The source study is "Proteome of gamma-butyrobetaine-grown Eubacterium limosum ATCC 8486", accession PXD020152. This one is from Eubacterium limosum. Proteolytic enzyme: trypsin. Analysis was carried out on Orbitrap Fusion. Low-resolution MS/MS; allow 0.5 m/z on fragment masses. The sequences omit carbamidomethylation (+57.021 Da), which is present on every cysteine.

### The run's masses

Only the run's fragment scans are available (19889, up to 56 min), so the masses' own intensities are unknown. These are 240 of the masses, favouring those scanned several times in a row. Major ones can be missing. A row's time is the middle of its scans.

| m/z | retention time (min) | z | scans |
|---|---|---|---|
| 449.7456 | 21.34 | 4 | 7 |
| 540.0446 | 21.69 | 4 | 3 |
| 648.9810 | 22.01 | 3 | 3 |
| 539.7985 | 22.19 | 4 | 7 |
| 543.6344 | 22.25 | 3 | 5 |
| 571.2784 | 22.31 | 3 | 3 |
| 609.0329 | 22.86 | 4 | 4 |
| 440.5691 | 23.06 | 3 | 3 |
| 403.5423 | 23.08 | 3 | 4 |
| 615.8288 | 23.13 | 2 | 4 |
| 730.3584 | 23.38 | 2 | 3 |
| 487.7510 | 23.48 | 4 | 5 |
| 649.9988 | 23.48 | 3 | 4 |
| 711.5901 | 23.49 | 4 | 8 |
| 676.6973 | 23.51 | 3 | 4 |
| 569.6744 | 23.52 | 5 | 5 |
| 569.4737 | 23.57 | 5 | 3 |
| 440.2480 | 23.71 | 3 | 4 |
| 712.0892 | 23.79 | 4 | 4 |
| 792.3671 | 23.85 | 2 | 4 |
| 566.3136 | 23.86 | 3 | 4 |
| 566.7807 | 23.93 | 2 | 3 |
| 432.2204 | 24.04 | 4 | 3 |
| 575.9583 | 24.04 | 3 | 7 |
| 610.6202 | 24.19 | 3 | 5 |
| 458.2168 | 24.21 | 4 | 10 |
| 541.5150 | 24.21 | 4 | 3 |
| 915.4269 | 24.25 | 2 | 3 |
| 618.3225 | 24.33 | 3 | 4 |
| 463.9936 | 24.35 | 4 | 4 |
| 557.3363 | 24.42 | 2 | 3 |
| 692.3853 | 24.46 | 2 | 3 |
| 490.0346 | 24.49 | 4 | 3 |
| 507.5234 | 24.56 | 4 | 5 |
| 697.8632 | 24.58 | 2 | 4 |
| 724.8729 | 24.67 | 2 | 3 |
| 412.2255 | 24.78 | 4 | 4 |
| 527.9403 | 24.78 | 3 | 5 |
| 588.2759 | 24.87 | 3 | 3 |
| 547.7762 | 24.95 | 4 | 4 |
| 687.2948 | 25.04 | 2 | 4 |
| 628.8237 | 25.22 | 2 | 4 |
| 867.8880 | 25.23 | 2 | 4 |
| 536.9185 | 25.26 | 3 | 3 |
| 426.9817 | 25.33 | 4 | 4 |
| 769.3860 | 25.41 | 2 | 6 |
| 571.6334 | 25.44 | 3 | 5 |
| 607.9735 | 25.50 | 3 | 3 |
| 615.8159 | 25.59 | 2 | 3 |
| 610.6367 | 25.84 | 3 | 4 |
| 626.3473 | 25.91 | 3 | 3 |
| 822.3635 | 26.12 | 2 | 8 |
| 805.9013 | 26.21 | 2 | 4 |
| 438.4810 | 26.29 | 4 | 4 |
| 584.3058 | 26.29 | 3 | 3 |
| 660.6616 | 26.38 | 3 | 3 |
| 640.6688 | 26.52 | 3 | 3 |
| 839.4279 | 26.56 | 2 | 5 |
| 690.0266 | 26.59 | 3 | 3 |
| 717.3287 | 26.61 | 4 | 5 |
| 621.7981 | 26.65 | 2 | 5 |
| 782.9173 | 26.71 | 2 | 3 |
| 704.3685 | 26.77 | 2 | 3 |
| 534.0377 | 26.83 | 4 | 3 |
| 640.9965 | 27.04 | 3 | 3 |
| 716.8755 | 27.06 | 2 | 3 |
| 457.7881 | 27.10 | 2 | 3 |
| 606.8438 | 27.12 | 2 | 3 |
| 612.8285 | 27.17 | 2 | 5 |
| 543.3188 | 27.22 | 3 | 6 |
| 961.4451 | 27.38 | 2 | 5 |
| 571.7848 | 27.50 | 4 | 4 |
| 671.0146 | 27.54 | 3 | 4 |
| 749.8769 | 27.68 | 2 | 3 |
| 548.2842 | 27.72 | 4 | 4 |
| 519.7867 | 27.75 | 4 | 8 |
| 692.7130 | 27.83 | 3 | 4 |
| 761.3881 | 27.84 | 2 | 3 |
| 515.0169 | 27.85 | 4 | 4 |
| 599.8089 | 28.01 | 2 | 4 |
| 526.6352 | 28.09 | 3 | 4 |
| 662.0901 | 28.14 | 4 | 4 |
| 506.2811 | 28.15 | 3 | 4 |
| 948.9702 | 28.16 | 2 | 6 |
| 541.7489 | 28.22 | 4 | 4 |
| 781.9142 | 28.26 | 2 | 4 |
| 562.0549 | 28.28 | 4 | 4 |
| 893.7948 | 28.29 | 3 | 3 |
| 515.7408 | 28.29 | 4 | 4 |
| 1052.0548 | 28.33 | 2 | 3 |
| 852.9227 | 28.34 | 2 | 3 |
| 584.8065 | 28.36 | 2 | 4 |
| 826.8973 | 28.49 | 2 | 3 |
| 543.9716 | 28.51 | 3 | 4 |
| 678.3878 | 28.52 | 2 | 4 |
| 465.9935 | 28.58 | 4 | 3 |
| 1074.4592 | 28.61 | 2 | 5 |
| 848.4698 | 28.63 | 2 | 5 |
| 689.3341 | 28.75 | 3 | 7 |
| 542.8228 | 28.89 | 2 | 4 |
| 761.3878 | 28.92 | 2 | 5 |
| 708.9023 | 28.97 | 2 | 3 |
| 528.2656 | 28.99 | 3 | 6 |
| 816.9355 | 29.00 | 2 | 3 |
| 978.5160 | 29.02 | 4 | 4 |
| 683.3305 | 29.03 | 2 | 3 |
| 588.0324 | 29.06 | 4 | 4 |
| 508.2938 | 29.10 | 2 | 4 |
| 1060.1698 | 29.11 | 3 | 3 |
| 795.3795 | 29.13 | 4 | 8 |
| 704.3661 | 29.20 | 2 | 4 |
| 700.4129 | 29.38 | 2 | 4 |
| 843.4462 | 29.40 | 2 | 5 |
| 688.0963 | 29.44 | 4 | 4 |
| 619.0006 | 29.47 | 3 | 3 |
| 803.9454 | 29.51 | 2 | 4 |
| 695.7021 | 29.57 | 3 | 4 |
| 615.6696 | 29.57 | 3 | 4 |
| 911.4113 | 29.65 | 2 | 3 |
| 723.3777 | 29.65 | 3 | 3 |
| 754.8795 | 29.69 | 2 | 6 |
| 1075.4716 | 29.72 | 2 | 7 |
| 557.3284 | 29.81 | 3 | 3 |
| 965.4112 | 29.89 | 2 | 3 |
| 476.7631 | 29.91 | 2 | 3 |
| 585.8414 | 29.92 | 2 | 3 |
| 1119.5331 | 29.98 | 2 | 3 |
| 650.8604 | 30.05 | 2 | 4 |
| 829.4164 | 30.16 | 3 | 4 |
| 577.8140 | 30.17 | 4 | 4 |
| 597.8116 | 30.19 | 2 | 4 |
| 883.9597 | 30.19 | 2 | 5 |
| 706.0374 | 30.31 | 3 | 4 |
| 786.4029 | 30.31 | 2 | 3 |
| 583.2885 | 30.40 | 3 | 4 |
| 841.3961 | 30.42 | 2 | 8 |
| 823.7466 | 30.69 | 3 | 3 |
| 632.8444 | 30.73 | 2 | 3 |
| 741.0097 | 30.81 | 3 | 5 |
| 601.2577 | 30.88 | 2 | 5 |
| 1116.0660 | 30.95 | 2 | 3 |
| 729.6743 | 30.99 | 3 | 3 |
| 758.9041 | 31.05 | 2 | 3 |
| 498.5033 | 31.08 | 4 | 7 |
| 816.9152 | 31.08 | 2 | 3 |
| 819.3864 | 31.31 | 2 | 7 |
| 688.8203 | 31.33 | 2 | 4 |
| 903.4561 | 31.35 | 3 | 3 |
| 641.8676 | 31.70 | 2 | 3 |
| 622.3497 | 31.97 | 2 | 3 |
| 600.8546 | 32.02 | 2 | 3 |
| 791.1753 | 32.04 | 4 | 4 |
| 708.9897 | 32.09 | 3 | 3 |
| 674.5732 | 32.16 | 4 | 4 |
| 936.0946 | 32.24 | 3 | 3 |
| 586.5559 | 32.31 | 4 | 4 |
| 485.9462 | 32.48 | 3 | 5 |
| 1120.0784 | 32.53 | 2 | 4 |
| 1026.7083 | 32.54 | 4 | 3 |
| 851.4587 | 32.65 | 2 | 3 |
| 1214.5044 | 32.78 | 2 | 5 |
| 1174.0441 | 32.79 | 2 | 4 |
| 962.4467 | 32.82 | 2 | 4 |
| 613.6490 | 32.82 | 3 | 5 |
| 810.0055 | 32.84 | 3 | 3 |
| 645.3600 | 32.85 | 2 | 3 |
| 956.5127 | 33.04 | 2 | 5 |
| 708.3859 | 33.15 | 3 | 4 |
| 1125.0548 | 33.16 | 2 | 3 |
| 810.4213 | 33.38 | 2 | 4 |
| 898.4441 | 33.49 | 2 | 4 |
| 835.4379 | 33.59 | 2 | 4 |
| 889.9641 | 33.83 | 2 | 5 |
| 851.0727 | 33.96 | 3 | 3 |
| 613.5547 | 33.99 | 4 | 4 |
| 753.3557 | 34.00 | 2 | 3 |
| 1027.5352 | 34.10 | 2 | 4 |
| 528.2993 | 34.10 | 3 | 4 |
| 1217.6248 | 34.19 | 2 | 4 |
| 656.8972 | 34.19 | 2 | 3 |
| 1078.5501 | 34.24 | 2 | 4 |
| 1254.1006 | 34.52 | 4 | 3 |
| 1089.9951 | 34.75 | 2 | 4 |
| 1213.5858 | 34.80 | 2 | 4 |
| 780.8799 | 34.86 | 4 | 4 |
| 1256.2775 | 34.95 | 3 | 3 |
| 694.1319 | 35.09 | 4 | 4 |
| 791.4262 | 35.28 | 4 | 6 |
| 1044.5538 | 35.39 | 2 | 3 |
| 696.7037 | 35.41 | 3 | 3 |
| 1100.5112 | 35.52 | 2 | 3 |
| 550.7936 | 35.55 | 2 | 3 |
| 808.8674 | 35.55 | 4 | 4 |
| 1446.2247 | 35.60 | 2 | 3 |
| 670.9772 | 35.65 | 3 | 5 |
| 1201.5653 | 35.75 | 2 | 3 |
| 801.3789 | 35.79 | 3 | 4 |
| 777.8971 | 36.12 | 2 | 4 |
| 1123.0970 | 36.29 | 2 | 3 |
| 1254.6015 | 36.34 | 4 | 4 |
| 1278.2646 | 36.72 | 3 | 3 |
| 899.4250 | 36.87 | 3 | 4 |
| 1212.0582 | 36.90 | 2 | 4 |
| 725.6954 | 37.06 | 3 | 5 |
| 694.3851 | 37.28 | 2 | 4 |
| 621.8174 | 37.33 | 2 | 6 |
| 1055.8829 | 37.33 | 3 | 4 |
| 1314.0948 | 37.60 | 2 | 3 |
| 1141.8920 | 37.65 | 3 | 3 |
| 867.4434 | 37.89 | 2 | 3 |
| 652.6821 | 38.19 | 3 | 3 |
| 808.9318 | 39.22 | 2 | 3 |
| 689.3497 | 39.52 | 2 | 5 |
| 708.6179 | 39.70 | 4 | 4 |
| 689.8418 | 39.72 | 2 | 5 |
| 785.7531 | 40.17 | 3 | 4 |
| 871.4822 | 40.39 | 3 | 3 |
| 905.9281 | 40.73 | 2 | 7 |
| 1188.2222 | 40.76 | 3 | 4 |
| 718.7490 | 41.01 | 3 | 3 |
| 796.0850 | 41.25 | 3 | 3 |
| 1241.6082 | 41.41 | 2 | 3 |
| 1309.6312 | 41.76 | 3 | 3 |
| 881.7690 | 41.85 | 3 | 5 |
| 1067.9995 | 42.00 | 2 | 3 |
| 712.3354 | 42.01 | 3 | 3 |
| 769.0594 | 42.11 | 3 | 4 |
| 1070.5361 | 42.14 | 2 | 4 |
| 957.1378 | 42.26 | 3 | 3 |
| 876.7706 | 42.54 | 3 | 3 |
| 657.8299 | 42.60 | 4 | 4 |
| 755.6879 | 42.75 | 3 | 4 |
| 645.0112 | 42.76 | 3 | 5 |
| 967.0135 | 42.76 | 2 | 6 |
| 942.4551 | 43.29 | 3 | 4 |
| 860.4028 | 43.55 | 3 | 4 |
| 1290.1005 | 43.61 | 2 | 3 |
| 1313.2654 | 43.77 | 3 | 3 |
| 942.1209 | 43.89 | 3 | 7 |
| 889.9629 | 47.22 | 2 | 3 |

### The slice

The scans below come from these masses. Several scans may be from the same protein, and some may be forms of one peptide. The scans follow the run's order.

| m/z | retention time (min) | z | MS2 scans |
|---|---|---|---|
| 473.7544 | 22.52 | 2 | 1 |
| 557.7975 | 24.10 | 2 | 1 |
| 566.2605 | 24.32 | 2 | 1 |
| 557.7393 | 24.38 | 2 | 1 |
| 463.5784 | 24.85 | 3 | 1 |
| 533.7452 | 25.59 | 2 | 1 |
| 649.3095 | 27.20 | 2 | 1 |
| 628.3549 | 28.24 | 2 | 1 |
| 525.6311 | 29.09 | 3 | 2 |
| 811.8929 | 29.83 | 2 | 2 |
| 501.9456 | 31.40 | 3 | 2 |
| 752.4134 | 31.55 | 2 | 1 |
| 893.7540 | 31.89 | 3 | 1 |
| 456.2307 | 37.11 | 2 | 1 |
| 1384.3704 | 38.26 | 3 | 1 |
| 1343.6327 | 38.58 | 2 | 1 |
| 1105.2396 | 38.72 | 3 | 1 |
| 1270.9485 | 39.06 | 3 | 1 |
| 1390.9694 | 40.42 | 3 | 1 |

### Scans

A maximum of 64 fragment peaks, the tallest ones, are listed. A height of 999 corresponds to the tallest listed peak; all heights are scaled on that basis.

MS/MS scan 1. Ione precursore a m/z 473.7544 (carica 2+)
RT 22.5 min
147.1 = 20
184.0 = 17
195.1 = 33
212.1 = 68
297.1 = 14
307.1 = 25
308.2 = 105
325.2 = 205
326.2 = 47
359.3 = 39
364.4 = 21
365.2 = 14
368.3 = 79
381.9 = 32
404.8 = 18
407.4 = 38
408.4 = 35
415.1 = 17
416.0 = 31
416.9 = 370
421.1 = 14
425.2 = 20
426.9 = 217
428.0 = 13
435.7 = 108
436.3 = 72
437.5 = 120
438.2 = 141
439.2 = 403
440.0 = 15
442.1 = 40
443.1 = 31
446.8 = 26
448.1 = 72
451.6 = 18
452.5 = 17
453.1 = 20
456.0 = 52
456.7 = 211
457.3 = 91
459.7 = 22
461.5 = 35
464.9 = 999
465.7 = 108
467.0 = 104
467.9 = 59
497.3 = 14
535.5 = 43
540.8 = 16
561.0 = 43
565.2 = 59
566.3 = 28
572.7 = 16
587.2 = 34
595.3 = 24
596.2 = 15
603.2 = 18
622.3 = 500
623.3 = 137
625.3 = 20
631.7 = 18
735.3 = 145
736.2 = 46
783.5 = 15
Peak identities:
- 407.4: y3
- 622.3: y6
- 735.3: y7
- 368.3: y7++
- 416.9: y8++
- 212.1: b2
- 325.2: b3
- 195.1: b2-NH3
- 307.1: b3-H2O
- 308.2: b3-NH3
- 464.9: precursor-H2O++
- 623.3: y6 13C
- 736.2: y7 13C
Putative peptide: NPIGTGPYK, firm

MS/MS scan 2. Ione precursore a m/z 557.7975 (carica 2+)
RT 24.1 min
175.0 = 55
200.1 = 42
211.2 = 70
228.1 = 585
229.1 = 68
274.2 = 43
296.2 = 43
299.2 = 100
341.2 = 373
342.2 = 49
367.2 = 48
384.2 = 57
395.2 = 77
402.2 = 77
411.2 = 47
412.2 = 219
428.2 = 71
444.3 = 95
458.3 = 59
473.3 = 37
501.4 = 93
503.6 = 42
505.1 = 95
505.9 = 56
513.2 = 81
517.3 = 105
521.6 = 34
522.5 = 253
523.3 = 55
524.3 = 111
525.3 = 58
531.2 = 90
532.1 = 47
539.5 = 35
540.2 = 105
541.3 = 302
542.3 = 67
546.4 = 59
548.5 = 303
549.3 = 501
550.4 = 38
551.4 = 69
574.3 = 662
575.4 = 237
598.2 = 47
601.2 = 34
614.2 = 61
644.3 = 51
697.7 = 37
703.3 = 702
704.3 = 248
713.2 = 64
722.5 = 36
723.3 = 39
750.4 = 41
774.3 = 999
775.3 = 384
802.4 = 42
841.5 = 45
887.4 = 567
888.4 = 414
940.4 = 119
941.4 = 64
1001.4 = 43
Peak identities:
- 175.0: y1
- 274.2: y2
- 402.2: y3
- 517.3: y4
- 574.3: y5
- 703.3: y6
- 774.3: y7
- 887.4: y8
- 444.3: y8++
- 1001.4: y9
- 501.4: y9++
- 228.1: b2
- 341.2: b3
- 412.2: b4
- 541.3: b5
- 598.2: b6
- 713.2: b7
- 841.5: b8
- 940.4: b9
- 211.2: b2-NH3
- 395.2: b4-NH3
- 524.3: b5-NH3
- 200.1: a2
- 513.2: a5
- 548.5: precursor-H2O++
- 542.3: b5 13C
- 575.4: y5 13C
- 704.3: y6 13C
- 775.3: y7 13C
- 888.4: y8 13C
- 941.4: b9 13C
Putative peptide: INIAEGDQVR, firm

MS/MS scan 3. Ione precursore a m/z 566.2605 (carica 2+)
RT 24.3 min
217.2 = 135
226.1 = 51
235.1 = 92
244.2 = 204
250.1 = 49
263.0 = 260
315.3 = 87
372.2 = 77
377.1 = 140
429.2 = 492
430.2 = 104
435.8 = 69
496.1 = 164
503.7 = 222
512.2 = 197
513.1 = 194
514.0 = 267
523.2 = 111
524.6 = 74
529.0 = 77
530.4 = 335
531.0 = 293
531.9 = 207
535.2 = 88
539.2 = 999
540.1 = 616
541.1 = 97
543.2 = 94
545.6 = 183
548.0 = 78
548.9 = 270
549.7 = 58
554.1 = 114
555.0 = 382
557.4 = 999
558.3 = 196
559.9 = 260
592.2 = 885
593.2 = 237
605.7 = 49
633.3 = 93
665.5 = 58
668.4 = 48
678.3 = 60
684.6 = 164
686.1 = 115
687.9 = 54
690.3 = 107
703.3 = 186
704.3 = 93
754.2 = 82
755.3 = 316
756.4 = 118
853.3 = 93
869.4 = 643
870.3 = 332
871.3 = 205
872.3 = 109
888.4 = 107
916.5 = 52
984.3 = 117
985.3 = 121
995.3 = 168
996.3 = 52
Peak identities:
- 244.2: y2
- 315.3: y3
- 372.2: y4
- 429.2: y5
- 592.2: y6
- 755.3: y7
- 869.4: y8
- 984.3: y9
- 263.0: b2
- 377.1: b3
- 703.3: b5
- 888.4: b8
- 985.3: b9
- 226.1: y2-H2O
- 523.2: b4-NH3
- 686.1: b5-NH3
- 235.1: a2
- 512.2: a4
- 557.4: precursor-H2O++
- 430.2: y5 13C
- 593.2: y6 13C
- 704.3: b5 13C
- 756.4: y7 13C
- 870.3: y8 13C
Putative peptide: FDNYYGGAPK, firm

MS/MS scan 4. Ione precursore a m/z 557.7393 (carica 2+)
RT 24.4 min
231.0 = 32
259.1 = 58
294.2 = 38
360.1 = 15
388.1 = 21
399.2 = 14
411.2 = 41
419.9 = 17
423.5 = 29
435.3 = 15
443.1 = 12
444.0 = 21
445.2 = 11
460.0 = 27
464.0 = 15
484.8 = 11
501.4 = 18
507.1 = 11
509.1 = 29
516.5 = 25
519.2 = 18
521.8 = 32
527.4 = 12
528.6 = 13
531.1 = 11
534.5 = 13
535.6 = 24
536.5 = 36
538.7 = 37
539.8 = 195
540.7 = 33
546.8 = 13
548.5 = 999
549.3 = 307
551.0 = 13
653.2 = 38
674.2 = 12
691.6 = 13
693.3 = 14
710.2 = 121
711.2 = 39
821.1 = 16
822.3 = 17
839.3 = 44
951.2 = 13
Peak identities:
- 294.2: y2
- 423.5: y3
- 653.2: y5
- 710.2: y6
- 839.3: y7
- 259.1: b2-NH3
- 388.1: b3-NH3
- 548.5: precursor-H2O++
- 711.2: y6 13C
Putative peptide: QFEGN[Deamidated]DEFK, good

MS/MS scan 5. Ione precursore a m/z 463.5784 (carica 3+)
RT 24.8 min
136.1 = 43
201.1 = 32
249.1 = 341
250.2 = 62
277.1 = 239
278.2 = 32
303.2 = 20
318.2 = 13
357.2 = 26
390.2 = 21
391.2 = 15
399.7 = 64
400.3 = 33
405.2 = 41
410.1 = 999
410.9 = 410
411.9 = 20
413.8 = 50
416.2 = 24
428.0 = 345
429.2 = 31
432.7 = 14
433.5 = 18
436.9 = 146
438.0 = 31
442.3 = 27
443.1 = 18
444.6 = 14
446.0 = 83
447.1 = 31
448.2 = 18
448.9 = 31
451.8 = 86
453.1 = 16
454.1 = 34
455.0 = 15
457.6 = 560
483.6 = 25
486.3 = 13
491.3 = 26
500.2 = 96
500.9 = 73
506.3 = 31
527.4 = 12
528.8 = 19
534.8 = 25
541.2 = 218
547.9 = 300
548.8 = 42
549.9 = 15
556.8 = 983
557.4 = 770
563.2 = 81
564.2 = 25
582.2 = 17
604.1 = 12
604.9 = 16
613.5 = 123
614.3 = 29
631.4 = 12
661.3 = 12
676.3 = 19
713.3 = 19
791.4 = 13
Peak identities:
- 405.2: y4
- 506.3: y5
- 563.2: y6
- 500.2: y10++
- 556.8: y11++
- 613.5: y12++
- 277.1: b2
- 390.2: b3
- 357.2: b6++
- 413.8: b7++
- 442.3: b8++
- 547.9: y11-H2O++
- 249.1: a2
- 457.6: precursor-H2O+++
- 564.2: y6 13C
Putative peptide: YLLAHDLGTSGNK, firm

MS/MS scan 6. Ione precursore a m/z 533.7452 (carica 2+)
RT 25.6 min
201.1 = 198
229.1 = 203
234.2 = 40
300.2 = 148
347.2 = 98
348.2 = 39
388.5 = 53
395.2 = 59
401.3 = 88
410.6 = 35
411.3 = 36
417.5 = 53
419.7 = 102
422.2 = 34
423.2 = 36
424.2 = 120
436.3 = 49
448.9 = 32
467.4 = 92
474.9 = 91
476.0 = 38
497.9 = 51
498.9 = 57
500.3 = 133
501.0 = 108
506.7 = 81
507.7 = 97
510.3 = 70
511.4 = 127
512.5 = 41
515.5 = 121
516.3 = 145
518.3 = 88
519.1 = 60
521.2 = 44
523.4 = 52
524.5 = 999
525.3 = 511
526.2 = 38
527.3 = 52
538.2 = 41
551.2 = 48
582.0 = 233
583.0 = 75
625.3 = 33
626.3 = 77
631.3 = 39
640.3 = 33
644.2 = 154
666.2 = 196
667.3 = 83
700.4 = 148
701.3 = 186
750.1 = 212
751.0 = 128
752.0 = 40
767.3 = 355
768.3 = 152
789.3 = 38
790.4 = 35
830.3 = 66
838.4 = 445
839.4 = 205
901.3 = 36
Peak identities:
- 436.3: y3
- 551.2: y4
- 666.2: y5
- 767.3: y6
- 838.4: y7
- 419.7: y7++
- 229.1: b2
- 300.2: b3
- 401.3: b4
- 516.3: b5
- 631.3: b6
- 201.1: a2
- 524.5: precursor-H2O++
- 667.3: y5 13C
- 768.3: y6 13C
- 839.4: y7 13C
Putative peptide: DLATDDFNR, firm

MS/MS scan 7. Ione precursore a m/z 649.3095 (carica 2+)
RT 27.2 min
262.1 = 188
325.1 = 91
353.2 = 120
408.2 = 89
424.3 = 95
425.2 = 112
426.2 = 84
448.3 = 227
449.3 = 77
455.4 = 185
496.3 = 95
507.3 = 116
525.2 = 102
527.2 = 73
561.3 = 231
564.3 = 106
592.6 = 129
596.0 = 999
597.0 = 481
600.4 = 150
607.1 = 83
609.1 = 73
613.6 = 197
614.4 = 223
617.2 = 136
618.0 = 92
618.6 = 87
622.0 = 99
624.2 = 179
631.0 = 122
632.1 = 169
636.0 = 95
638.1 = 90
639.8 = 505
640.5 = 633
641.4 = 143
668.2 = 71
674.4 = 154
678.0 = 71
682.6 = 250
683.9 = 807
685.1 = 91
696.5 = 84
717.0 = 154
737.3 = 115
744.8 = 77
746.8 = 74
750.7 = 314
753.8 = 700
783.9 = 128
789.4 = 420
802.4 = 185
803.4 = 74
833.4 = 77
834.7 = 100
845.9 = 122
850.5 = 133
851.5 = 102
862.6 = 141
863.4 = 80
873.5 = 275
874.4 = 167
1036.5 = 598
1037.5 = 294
Peak identities:
- 448.3: y4
- 561.3: y5
- 674.4: y6
- 802.4: y7
- 873.5: y8
- 1036.5: y9
- 262.1: b2
- 425.2: b3
- 496.3: b4
- 624.2: b5
- 737.3: b6
- 850.5: b7
- 408.2: b3-NH3
- 833.4: b7-NH3
- 640.5: precursor-H2O++
- 449.3: y4 13C
- 803.4: y7 13C
- 874.4: y8 13C
- 1037.5: y9 13C
Putative peptide: NM[Oxidation]YAQIIDDAK, firm

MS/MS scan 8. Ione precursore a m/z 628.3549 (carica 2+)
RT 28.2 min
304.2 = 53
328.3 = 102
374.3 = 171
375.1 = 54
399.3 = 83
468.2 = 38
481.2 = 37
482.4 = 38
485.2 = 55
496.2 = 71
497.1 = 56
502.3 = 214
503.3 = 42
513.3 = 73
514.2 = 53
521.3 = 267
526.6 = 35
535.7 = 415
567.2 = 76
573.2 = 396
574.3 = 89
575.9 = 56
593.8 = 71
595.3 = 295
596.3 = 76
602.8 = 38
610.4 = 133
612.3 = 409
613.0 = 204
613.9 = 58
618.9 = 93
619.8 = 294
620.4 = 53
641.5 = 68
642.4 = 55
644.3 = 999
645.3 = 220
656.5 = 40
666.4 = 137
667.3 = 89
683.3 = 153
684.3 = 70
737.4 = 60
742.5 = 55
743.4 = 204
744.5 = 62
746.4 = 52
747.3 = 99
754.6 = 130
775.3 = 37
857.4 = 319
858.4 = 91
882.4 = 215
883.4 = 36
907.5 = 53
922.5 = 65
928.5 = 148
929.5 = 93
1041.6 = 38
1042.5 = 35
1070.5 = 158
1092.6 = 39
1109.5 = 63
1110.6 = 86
Peak identities:
- 374.3: y3
- 502.3: y4
- 573.2: y5
- 644.3: y6
- 743.4: y7
- 857.4: y8
- 928.5: y9
- 1041.6: y10
- 521.3: y10++
- 328.3: b3
- 399.3: b4
- 513.3: b5
- 612.3: b6
- 683.3: b7
- 882.4: b9
- 1109.5: b11
- 496.2: b5-NH3
- 595.3: b6-NH3
- 737.4: b8-NH3
- 1092.6: b11-NH3
- 375.1: y3 13C
- 503.3: y4 13C
- 574.3: y5 13C
- 596.3: b6-NH3 13C
- 645.3: y6 13C
- 684.3: b7 13C
- 744.5: y7 13C
- 858.4: y8 13C
- 883.4: b9 13C
- 929.5: y9 13C
Putative peptide: VDIANVAAQNLK, firm

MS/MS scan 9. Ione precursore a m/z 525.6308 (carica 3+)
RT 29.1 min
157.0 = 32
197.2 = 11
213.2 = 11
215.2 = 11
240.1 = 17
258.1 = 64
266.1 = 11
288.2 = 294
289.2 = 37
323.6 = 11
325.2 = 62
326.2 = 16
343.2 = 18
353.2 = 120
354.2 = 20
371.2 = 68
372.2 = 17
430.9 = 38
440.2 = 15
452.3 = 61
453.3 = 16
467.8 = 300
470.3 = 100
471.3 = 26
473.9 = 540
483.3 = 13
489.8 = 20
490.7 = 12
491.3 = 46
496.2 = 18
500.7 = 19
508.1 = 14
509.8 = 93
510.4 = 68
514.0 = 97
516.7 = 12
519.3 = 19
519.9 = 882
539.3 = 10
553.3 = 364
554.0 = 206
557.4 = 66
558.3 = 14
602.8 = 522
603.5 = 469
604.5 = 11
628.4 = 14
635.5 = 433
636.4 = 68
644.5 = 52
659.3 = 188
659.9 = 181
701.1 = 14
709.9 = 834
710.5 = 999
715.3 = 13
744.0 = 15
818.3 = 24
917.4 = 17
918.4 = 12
Peak identities:
- 288.2: y2
- 430.9: y7++
- 509.8: y9++
- 553.3: y10++
- 602.8: y11++
- 659.3: y12++
- 709.9: y13++
- 473.9: y13+++
- 258.1: b3
- 371.2: b4
- 470.3: b5
- 557.4: b6
- 644.5: b13++
- 353.2: b4-H2O
- 452.3: b5-H2O
- 514.0: b11-H2O++
- 635.5: b13-H2O++
- 519.9: precursor-H2O+++
- 354.2: b4-H2O 13C
- 372.2: b4 13C
- 453.3: b5-H2O 13C
- 471.3: b5 13C
- 558.3: b6 13C
Putative peptide: GVTLVSASTLDKDLR, firm

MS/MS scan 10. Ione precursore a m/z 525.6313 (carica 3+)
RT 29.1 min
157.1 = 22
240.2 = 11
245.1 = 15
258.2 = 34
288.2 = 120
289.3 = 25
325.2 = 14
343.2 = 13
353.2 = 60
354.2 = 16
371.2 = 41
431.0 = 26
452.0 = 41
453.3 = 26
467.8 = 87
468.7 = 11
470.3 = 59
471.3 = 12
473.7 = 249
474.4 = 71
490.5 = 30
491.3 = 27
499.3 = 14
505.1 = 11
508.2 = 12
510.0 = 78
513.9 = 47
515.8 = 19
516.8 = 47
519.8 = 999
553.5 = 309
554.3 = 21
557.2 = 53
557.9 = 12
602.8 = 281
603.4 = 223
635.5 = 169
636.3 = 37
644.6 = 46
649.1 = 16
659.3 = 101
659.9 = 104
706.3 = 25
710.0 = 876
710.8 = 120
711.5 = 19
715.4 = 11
Same precursor as scan 9 and at about the same time. Recurring here: that scan's b6, y2, y9++, y10++, y11++, y12++, y13++ and y13+++.
Peak identities:
- 288.2: y2
- 474.4: y8++
- 510.0: y9++
- 553.5: y10++
- 602.8: y11++
- 659.3: y12++
- 710.0: y13++
- 473.7: y13+++
- 258.2: b3
- 371.2: b4
- 470.3: b5
- 557.2: b6
- 715.4: b8
- 353.2: b4-H2O
- 513.9: b11-H2O++
- 635.5: b13-H2O++
- 519.8: precursor-H2O+++
- 354.2: b4-H2O 13C
- 471.3: b5 13C
Putative peptide: GVTLVSASTLDKDLR, firm

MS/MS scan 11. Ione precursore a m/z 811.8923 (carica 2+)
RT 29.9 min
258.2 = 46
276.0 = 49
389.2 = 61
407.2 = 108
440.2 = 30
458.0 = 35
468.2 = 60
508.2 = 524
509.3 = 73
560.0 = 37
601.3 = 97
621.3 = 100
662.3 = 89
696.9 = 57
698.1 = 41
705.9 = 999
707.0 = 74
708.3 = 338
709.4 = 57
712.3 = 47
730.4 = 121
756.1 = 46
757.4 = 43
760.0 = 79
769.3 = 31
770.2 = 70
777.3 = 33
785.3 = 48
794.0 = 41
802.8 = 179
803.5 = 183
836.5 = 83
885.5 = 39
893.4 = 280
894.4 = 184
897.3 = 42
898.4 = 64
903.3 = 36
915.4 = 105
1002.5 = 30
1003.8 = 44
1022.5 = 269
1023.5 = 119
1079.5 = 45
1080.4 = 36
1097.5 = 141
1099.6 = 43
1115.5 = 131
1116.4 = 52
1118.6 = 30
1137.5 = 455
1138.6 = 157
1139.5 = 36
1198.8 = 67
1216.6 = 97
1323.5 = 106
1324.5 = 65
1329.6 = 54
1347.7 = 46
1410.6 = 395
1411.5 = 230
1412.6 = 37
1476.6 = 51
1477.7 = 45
Peak identities:
- 276.0: y2
- 407.2: y3
- 508.2: y4
- 621.3: y5
- 708.3: y6
- 836.5: y7
- 893.4: y8
- 1022.5: y9
- 1137.5: y10
- 1323.5: y11
- 662.3: y11++
- 1410.6: y12
- 705.9: y12++
- 601.3: b5
- 730.4: b6
- 915.4: b8
- 1002.5: b9
- 1115.5: b10
- 1216.6: b11
- 1347.7: b12
- 1476.6: b13
- 258.2: y2-H2O
- 389.2: y3-H2O
- 468.2: b4-H2O
- 712.3: b6-H2O
- 769.3: b7-H2O
- 897.3: b8-H2O
- 898.4: b8-NH3
- 1097.5: b10-H2O
- 1329.6: b12-H2O
- 802.8: precursor-H2O++
- 509.3: y4 13C
- 709.4: y6 13C
- 894.4: y8 13C
- 1023.5: y9 13C
- 1116.4: b10 13C
- 1138.6: y10 13C
- 1324.5: y11 13C
- 1411.5: y12 13C
- 1477.7: b13 13C
Putative peptide: LVSWDEGQSITMEK, firm

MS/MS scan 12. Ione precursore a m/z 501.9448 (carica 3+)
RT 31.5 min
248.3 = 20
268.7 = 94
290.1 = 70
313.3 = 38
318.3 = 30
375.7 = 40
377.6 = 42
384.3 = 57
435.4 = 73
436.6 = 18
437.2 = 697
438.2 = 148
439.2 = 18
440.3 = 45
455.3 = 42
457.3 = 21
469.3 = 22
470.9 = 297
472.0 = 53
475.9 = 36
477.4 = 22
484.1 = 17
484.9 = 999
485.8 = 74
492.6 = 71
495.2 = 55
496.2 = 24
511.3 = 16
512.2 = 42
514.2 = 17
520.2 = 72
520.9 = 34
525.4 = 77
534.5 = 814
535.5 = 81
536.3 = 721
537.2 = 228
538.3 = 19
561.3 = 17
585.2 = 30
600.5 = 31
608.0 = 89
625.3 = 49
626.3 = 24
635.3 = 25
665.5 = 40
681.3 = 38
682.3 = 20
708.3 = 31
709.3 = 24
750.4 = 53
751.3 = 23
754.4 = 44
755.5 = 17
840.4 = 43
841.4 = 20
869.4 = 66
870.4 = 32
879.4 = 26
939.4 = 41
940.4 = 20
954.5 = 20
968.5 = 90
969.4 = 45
Peak identities:
- 290.1: y2
- 437.2: y3
- 536.3: y4
- 268.7: y4++
- 635.3: y5
- 750.4: y6
- 879.4: y7
- 440.3: y7++
- 384.3: b4
- 455.3: b5
- 512.2: b6
- 625.3: b7
- 754.4: b8
- 869.4: b9
- 968.5: b10
- 484.9: b10++
- 534.5: b11++
- 608.0: b12++
- 665.5: b13++
- 495.2: b6-NH3
- 438.2: y3 13C
- 496.2: b6-NH3 13C
- 537.2: y4 13C
- 626.3: b7 13C
- 751.3: y6 13C
- 755.5: b8 13C
- 870.4: b9 13C
- 969.4: b10 13C
Putative peptide: KALAAGIEDVVFDR, firm

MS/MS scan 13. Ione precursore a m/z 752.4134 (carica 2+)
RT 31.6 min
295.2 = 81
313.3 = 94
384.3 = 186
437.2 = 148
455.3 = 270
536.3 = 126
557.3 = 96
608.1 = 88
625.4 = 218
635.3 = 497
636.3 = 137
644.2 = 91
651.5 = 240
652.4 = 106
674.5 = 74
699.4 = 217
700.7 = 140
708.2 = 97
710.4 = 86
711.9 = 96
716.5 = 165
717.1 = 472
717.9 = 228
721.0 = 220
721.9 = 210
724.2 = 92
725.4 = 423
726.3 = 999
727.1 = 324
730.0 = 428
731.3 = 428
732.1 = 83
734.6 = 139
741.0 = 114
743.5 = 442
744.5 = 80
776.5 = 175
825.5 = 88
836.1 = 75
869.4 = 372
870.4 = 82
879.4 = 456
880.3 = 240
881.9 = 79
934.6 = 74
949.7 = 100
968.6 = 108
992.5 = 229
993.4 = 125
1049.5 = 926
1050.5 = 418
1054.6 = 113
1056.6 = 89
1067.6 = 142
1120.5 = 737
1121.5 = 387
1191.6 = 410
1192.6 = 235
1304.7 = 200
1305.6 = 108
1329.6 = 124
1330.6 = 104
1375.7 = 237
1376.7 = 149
The same neutral mass as scan 12, in a different charge state and at about the same time. The peaks in common include scan 12's b4, b5, b7, b9, b10, y4, y5 and y7.
Peak identities:
- 536.3: y4
- 635.3: y5
- 879.4: y7
- 992.5: y8
- 1049.5: y9
- 1120.5: y10
- 1191.6: y11
- 1304.7: y12
- 1375.7: y13
- 313.3: b3
- 384.3: b4
- 455.3: b5
- 625.4: b7
- 869.4: b9
- 968.6: b10
- 1067.6: b11
- 1329.6: b13
- 295.2: b3-H2O
- 437.2: y3 or b5-H2O
- 743.5: precursor-H2O++
- 636.3: y5 13C
- 870.4: b9 13C
- 880.3: y7 13C
- 993.4: y8 13C
- 1050.5: y9 13C
- 1121.5: y10 13C
- 1192.6: y11 13C
- 1305.6: y12 13C
- 1330.6: b13 13C
- 1376.7: y13 13C
Putative peptide: KALAAGIEDVVFDR, firm

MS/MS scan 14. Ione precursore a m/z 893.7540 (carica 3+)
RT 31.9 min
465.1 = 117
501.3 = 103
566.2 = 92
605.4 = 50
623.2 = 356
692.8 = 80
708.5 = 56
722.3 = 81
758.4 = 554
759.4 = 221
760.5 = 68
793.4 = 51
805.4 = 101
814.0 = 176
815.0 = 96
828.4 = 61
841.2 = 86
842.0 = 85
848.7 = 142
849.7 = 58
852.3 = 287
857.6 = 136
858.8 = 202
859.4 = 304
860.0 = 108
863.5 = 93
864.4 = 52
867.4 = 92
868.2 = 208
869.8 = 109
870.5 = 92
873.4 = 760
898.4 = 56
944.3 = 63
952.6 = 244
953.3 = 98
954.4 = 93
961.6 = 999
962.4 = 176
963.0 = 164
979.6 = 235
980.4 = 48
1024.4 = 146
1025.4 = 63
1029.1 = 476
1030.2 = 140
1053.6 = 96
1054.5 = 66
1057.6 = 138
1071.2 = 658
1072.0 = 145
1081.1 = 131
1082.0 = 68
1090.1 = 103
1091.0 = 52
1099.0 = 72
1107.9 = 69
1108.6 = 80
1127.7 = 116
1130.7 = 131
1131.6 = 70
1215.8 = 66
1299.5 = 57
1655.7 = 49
Peak identities:
- 465.1: y4
- 566.2: y5
- 623.2: y6
- 722.3: y7
- 793.4: y8
- 1024.4: y10
- 814.0: y17++
- 863.5: y18++
- 961.6: y20++
- 1090.1: y23++
- 501.3: b5
- 758.4: b8
- 1053.6: b11
- 692.8: b15++
- 1655.7: b18
- 828.4: b18++
- 979.6: b21++
- 1029.1: b22++
- 1057.6: b23++
- 1107.9: b24++
- 605.4: y6-H2O
- 952.6: y20-H2O++
- 1081.1: y23-H2O++
- 1130.7: y24-H2O++
- 1099.0: b24-H2O++
- 1127.7: b25-H2O++
- 759.4: b8 13C
- 1025.4: y10 13C
- 1054.5: b11 13C
Putative peptide: ACGLVSGIPVVCGGGDGVCAAVGTGCTK, good

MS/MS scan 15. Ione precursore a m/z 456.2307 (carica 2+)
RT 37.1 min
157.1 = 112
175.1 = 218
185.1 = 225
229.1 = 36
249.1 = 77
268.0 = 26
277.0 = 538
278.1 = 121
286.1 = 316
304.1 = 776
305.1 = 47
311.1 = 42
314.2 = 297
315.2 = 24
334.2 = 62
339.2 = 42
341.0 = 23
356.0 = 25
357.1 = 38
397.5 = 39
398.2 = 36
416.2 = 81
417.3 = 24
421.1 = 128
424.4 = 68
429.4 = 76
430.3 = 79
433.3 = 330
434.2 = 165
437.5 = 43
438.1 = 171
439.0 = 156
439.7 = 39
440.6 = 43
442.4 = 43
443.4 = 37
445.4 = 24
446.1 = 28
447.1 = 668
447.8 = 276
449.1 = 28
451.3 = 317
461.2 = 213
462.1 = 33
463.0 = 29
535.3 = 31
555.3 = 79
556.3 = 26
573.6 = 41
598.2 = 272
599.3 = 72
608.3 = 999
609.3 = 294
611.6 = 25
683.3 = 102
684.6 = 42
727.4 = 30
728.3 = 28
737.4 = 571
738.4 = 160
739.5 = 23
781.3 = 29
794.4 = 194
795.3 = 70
Peak identities:
- 175.1: y2
- 304.1: y3
- 451.3: y4
- 598.2: y5
- 185.1: b2
- 314.2: b3
- 461.2: b4
- 608.3: b5
- 737.4: b6
- 794.4: b7
- 286.1: a3
- 157.1: a2 or y2-H2O
- 447.1: precursor-H2O++
- 462.1: b4 13C
- 599.3: y5 13C
- 609.3: b5 13C
- 738.4: b6 13C
- 795.3: b7 13C
Putative peptide: AIEFFEGV, firm

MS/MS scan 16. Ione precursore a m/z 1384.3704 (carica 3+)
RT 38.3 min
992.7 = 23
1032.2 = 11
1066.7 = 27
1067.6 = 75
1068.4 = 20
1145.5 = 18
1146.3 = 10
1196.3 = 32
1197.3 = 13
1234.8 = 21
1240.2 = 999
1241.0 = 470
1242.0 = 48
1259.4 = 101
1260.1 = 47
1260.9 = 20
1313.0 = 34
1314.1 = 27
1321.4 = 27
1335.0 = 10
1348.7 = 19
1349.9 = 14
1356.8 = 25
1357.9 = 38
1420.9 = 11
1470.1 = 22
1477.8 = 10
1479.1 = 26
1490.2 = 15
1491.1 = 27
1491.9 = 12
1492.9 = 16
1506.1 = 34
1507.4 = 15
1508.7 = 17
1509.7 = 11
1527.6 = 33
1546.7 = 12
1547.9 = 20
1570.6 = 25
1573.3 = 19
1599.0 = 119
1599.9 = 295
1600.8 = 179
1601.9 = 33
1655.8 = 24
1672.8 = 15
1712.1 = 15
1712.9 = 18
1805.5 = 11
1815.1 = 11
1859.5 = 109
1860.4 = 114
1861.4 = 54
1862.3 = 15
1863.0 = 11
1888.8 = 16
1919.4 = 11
Peak identities:
- 1240.2: y22++
- 1506.1: y27++
- 1570.6: y28++
- 1599.0: y29++
- 1066.7: y29+++
- 1655.8: y30++
- 1357.9: b26++
- 992.7: b10-H2O
Putative peptide: QAIIDSVLLGEGQLAYSPLQAGPYNN[Deamidated]PDIEKFDYNPAK picked at isotope +1, speculative / QAIIDSVLLGEGQLAYSPLQAGPYN[Deamidated]NPDIEKFDYNPAK picked at isotope +1, speculative / QAIIDSVLLGEGQLAYSPLQAGPYNNPDIEKFDYN[Deamidated]PAK picked at isotope +1, speculative / QAIIDSVLLGEGQLAYSPLQ[Deamidated]AGPYNNPDIEKFDYNPAK picked at isotope +1, speculative

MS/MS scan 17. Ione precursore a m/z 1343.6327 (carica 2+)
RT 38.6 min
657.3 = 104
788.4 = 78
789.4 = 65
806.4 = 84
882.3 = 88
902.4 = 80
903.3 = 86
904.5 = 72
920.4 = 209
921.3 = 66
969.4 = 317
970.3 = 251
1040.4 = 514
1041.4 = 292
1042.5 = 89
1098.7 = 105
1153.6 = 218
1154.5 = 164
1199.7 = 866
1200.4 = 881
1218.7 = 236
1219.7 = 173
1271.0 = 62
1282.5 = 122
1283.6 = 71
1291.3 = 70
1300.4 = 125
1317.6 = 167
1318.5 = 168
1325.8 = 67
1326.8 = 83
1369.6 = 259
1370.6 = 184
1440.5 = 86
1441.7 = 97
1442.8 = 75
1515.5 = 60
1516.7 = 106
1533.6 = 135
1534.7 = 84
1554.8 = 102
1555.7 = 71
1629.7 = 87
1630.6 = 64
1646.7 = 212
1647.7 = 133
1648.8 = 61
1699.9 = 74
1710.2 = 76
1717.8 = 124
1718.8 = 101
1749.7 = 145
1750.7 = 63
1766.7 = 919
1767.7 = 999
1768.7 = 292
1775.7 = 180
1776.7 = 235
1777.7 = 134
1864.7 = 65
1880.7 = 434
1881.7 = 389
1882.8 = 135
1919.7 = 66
Peak identities:
- 882.3: y7
- 969.4: y8
- 1040.4: y9
- 1153.6: y10
- 1282.5: y11
- 1369.6: y12
- 1440.5: y13
- 1554.8: y14
- 1766.7: y16
- 1880.7: y17
- 1098.7: y20++
- 806.4: b7
- 920.4: b8
- 1317.6: b12
- 1533.6: b14
- 1646.7: b15
- 1717.8: b16
- 1749.7: y16-NH3
- 657.3: b6-H2O
- 788.4: b7-H2O
- 902.4: b8-H2O
- 903.3: b8-NH3
- 1515.5: b14-H2O
- 1629.7: b15-NH3
- 921.3: b8 13C
- 970.3: y8 13C
- 1041.4: y9 13C
- 1154.5: y10 13C
- 1283.6: y11 13C
- 1318.5: b12 13C
- 1370.6: y12 13C
- 1441.7: y13 13C
- 1534.7: b14 13C
- 1555.7: y14 13C
- 1630.6: b15-NH3 13C
- 1647.7: b15 13C
- 1718.8: b16 13C
- 1750.7: y16-NH3 13C
- 1767.7: y16 13C
- 1881.7: y17 13C
Putative peptide: FTLEAIMNPDNASEIASNYEDITK, firm

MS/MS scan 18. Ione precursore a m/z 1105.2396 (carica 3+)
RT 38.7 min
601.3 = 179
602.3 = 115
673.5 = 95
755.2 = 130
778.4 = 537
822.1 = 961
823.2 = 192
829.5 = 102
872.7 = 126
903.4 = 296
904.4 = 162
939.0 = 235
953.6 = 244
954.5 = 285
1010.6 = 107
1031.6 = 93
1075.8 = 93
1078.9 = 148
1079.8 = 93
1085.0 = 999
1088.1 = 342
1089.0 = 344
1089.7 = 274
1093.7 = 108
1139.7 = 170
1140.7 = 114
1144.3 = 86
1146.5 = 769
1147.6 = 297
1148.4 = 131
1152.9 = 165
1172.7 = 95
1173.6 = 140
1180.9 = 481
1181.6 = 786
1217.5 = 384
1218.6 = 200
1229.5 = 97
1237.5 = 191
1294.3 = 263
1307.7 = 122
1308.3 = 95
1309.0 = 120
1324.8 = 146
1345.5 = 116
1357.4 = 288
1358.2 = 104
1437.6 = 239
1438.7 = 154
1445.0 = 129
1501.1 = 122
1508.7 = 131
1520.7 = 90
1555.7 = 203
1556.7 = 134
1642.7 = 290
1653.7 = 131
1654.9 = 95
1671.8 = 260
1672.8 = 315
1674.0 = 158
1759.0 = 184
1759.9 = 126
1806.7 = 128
Peak identities:
- 601.3: y5
- 1146.5: y10
- 1217.5: y11
- 1345.5: y12
- 1555.7: y14
- 778.4: y14++
- 1642.7: y15
- 822.1: y15++
- 903.4: y16++
- 939.0: y17++
- 1088.1: y20++
- 1180.9: y22++
- 1237.5: y23++
- 1294.3: y24++
- 1445.0: y27++
- 1501.1: y28++
- 953.6: b9
- 1010.6: b10
- 1139.7: b11
- 1324.8: b13
- 1437.6: b14
- 1508.7: b15
- 755.2: b15++
- 1671.8: b16
- 1759.0: b17
- 1085.0: b21++
- 1357.4: b26++
- 1140.7: b11 13C
- 1147.6: y10 13C
- 1218.6: y11 13C
- 1438.7: b14 13C
- 1556.7: y14 13C
- 1672.8: b16 13C
- 1759.9: b17 13C
Putative peptide: QAIIDSVLLGEGQLAYSPLQAGPYNNPDIEK, firm

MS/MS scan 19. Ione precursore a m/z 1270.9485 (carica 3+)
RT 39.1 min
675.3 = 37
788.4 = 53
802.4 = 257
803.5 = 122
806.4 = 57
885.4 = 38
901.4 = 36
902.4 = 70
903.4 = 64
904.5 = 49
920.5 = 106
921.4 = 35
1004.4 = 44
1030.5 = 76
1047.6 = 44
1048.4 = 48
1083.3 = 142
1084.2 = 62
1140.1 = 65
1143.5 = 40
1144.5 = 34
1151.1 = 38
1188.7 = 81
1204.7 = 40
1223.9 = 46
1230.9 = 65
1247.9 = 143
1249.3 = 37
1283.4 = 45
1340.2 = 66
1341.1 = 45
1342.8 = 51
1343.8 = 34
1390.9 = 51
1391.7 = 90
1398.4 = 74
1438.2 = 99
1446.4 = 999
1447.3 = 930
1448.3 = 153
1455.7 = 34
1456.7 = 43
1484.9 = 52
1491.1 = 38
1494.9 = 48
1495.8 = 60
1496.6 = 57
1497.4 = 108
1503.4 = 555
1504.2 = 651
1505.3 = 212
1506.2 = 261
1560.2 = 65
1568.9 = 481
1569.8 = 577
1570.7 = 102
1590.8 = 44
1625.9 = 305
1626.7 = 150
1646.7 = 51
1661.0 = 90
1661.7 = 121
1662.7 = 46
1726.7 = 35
Against scan 17, this peptide measures about 1124.57 Da heavier. Recurring here: scan 17's b7, b8 and b15. Shifted by that mass, divided by the ion's charge: that scan's y20++ to 1661.0 (y30++ here).
Peak identities:
- 802.4: y7
- 901.4: y8
- 1030.5: y9
- 1143.5: y10
- 1047.6: y18++
- 1083.3: y19++
- 1247.9: y22++
- 1283.4: y23++
- 1340.2: y24++
- 1446.4: y26++
- 1503.4: y27++
- 1568.9: y28++
- 1661.0: y30++
- 1188.7: y32+++
- 675.3: b6
- 806.4: b7
- 920.5: b8
- 1646.7: b15
- 1391.7: b25++
- 1455.7: b26++
- 788.4: b7-H2O
- 902.4: b8-H2O
- 803.5: y7 13C
- 921.4: b8 13C
- 1144.5: y10 13C
Putative peptide: FTLEAIMNPDNASEIASNYEDITKIEVPDDQTVK, good

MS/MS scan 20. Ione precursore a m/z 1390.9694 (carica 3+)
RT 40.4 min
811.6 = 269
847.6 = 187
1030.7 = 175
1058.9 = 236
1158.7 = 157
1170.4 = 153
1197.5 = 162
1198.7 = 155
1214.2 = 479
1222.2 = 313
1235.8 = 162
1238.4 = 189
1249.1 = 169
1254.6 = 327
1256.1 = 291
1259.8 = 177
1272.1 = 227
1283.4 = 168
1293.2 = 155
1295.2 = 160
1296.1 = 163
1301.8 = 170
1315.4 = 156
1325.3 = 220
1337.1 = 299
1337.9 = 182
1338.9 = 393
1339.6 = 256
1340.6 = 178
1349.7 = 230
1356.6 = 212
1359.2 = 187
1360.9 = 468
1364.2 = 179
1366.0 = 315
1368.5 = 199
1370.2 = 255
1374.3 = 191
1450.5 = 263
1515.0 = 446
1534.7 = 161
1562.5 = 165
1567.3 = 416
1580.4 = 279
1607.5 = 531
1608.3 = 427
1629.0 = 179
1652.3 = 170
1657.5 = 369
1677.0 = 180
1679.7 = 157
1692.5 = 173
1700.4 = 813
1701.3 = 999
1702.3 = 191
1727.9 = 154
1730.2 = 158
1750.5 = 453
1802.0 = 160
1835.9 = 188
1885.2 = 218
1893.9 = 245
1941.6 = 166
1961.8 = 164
Peak identities:
- 811.6: y14++
- 1214.2: y21++
- 1450.5: y25++
- 1515.0: y26++
- 1607.5: y28++
- 1657.5: y29++
- 1700.4: y30++
- 1750.5: y31++
- 1893.9: y34++
- 1296.1: y35+++
- 1802.0: b18
- 1030.7: b20++
- 1254.6: b13-NH3
- 1295.2: b25-H2O++
Putative peptide: DIGVDATVSVNAETDWAGQ[Deamidated]ETYLIGWGSPFDPDDHTYK, tentative / DIGVDATVSVN[Deamidated]AETDWAGQETYLIGWGSPFDPDDHTYK, speculative / DIGVDATVSVNAETDWAGQETYLIGWGSPFDPDDHTYK picked at isotope +1, speculative
Either deamidation, or the instrument picked a heavier isotope.

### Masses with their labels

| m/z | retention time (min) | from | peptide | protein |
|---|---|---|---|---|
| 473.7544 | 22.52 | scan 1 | NPIGTGPYK | Peptide ABC transporter substrate-binding protein (A0AAC9QZ41) |
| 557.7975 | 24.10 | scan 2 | INIAEGDQVR | Peptide ABC transporter substrate-binding protein (A0AAC9QZ41) |
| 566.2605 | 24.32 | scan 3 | FDNYYGGAPK | Peptide ABC transporter substrate-binding protein (A0AAC9QZ41) |
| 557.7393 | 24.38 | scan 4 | QFEGN[Deamidated]DEFK | Peptide ABC transporter substrate-binding protein (A0AAC9QZ41) |
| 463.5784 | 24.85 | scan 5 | YLLAHDLGTSGNK | xylB |
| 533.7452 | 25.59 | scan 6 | DLATDDFNR | Peptide ABC transporter substrate-binding protein (A0AAC9QZ41) |
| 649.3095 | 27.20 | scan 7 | NM[Oxidation]YAQIIDDAK | rplR |
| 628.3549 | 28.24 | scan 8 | VDIANVAAQNLK | Peptide ABC transporter substrate-binding protein (A0AAC9QZ41) |
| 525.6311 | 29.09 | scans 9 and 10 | GVTLVSASTLDKDLR | rplR |
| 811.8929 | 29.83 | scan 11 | LVSWDEGQSITMEK | Peptide ABC transporter substrate-binding protein (A0AAC9QZ41) |
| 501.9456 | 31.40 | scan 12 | KALAAGIEDVVFDR | rplR |
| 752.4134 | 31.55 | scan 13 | KALAAGIEDVVFDR | rplR |
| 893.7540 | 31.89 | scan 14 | ACGLVSGIPVVCGGGDGVCAAVGTGCTK | xylB |
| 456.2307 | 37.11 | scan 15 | AIEFFEGV | rplW |
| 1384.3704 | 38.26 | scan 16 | QAIIDSVLLGEGQLAYSPLQAGPYNN[Deamidated]PDIEKFDYNPAK picked at isotope +1 (only a guess) | Peptide ABC transporter substrate-binding protein (A0AAC9QZ41), if the peptide is right |
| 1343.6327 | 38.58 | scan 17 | FTLEAIMNPDNASEIASNYEDITK | Peptide ABC transporter substrate-binding protein (A0AAC9QZ41) |
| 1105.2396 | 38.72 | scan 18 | QAIIDSVLLGEGQLAYSPLQAGPYNNPDIEK | Peptide ABC transporter substrate-binding protein (A0AAC9QZ41) |
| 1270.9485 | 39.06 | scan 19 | FTLEAIMNPDNASEIASNYEDITKIEVPDDQTVK | Peptide ABC transporter substrate-binding protein (A0AAC9QZ41) |
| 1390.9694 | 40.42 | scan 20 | DIGVDATVSVNAETDWAGQ[Deamidated]ETYLIGWGSPFDPDDHTYK (only a guess) | Peptide ABC transporter substrate-binding protein (A0AAC9QZ41), if the peptide is right |

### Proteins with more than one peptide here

- Scans 1, 2, 3, 4, 6, 8, 11, 17, 18 and 19: 10 peptides of Peptide ABC transporter substrate-binding protein (B2M23_02600, A0AAC9QZ41). These scans cover residues 113-146, 174-215, 251-259, 297-327 and 363-384 of its 515 residues. Scans 16 and 20 may belong here too.
- Scans 5 and 14: 2 peptides of Xylulose kinase (xylB, A0AAC9QVY4). These scans cover residues 4-16 and 224-251 of its 508 residues.
- Scans 7, 9, 10, 12 and 13: 3 peptides of Large ribosomal subunit protein uL18 (rplR, A0AAC9W207). These scans cover residues 39-64 and 86-99 of its 122 residues.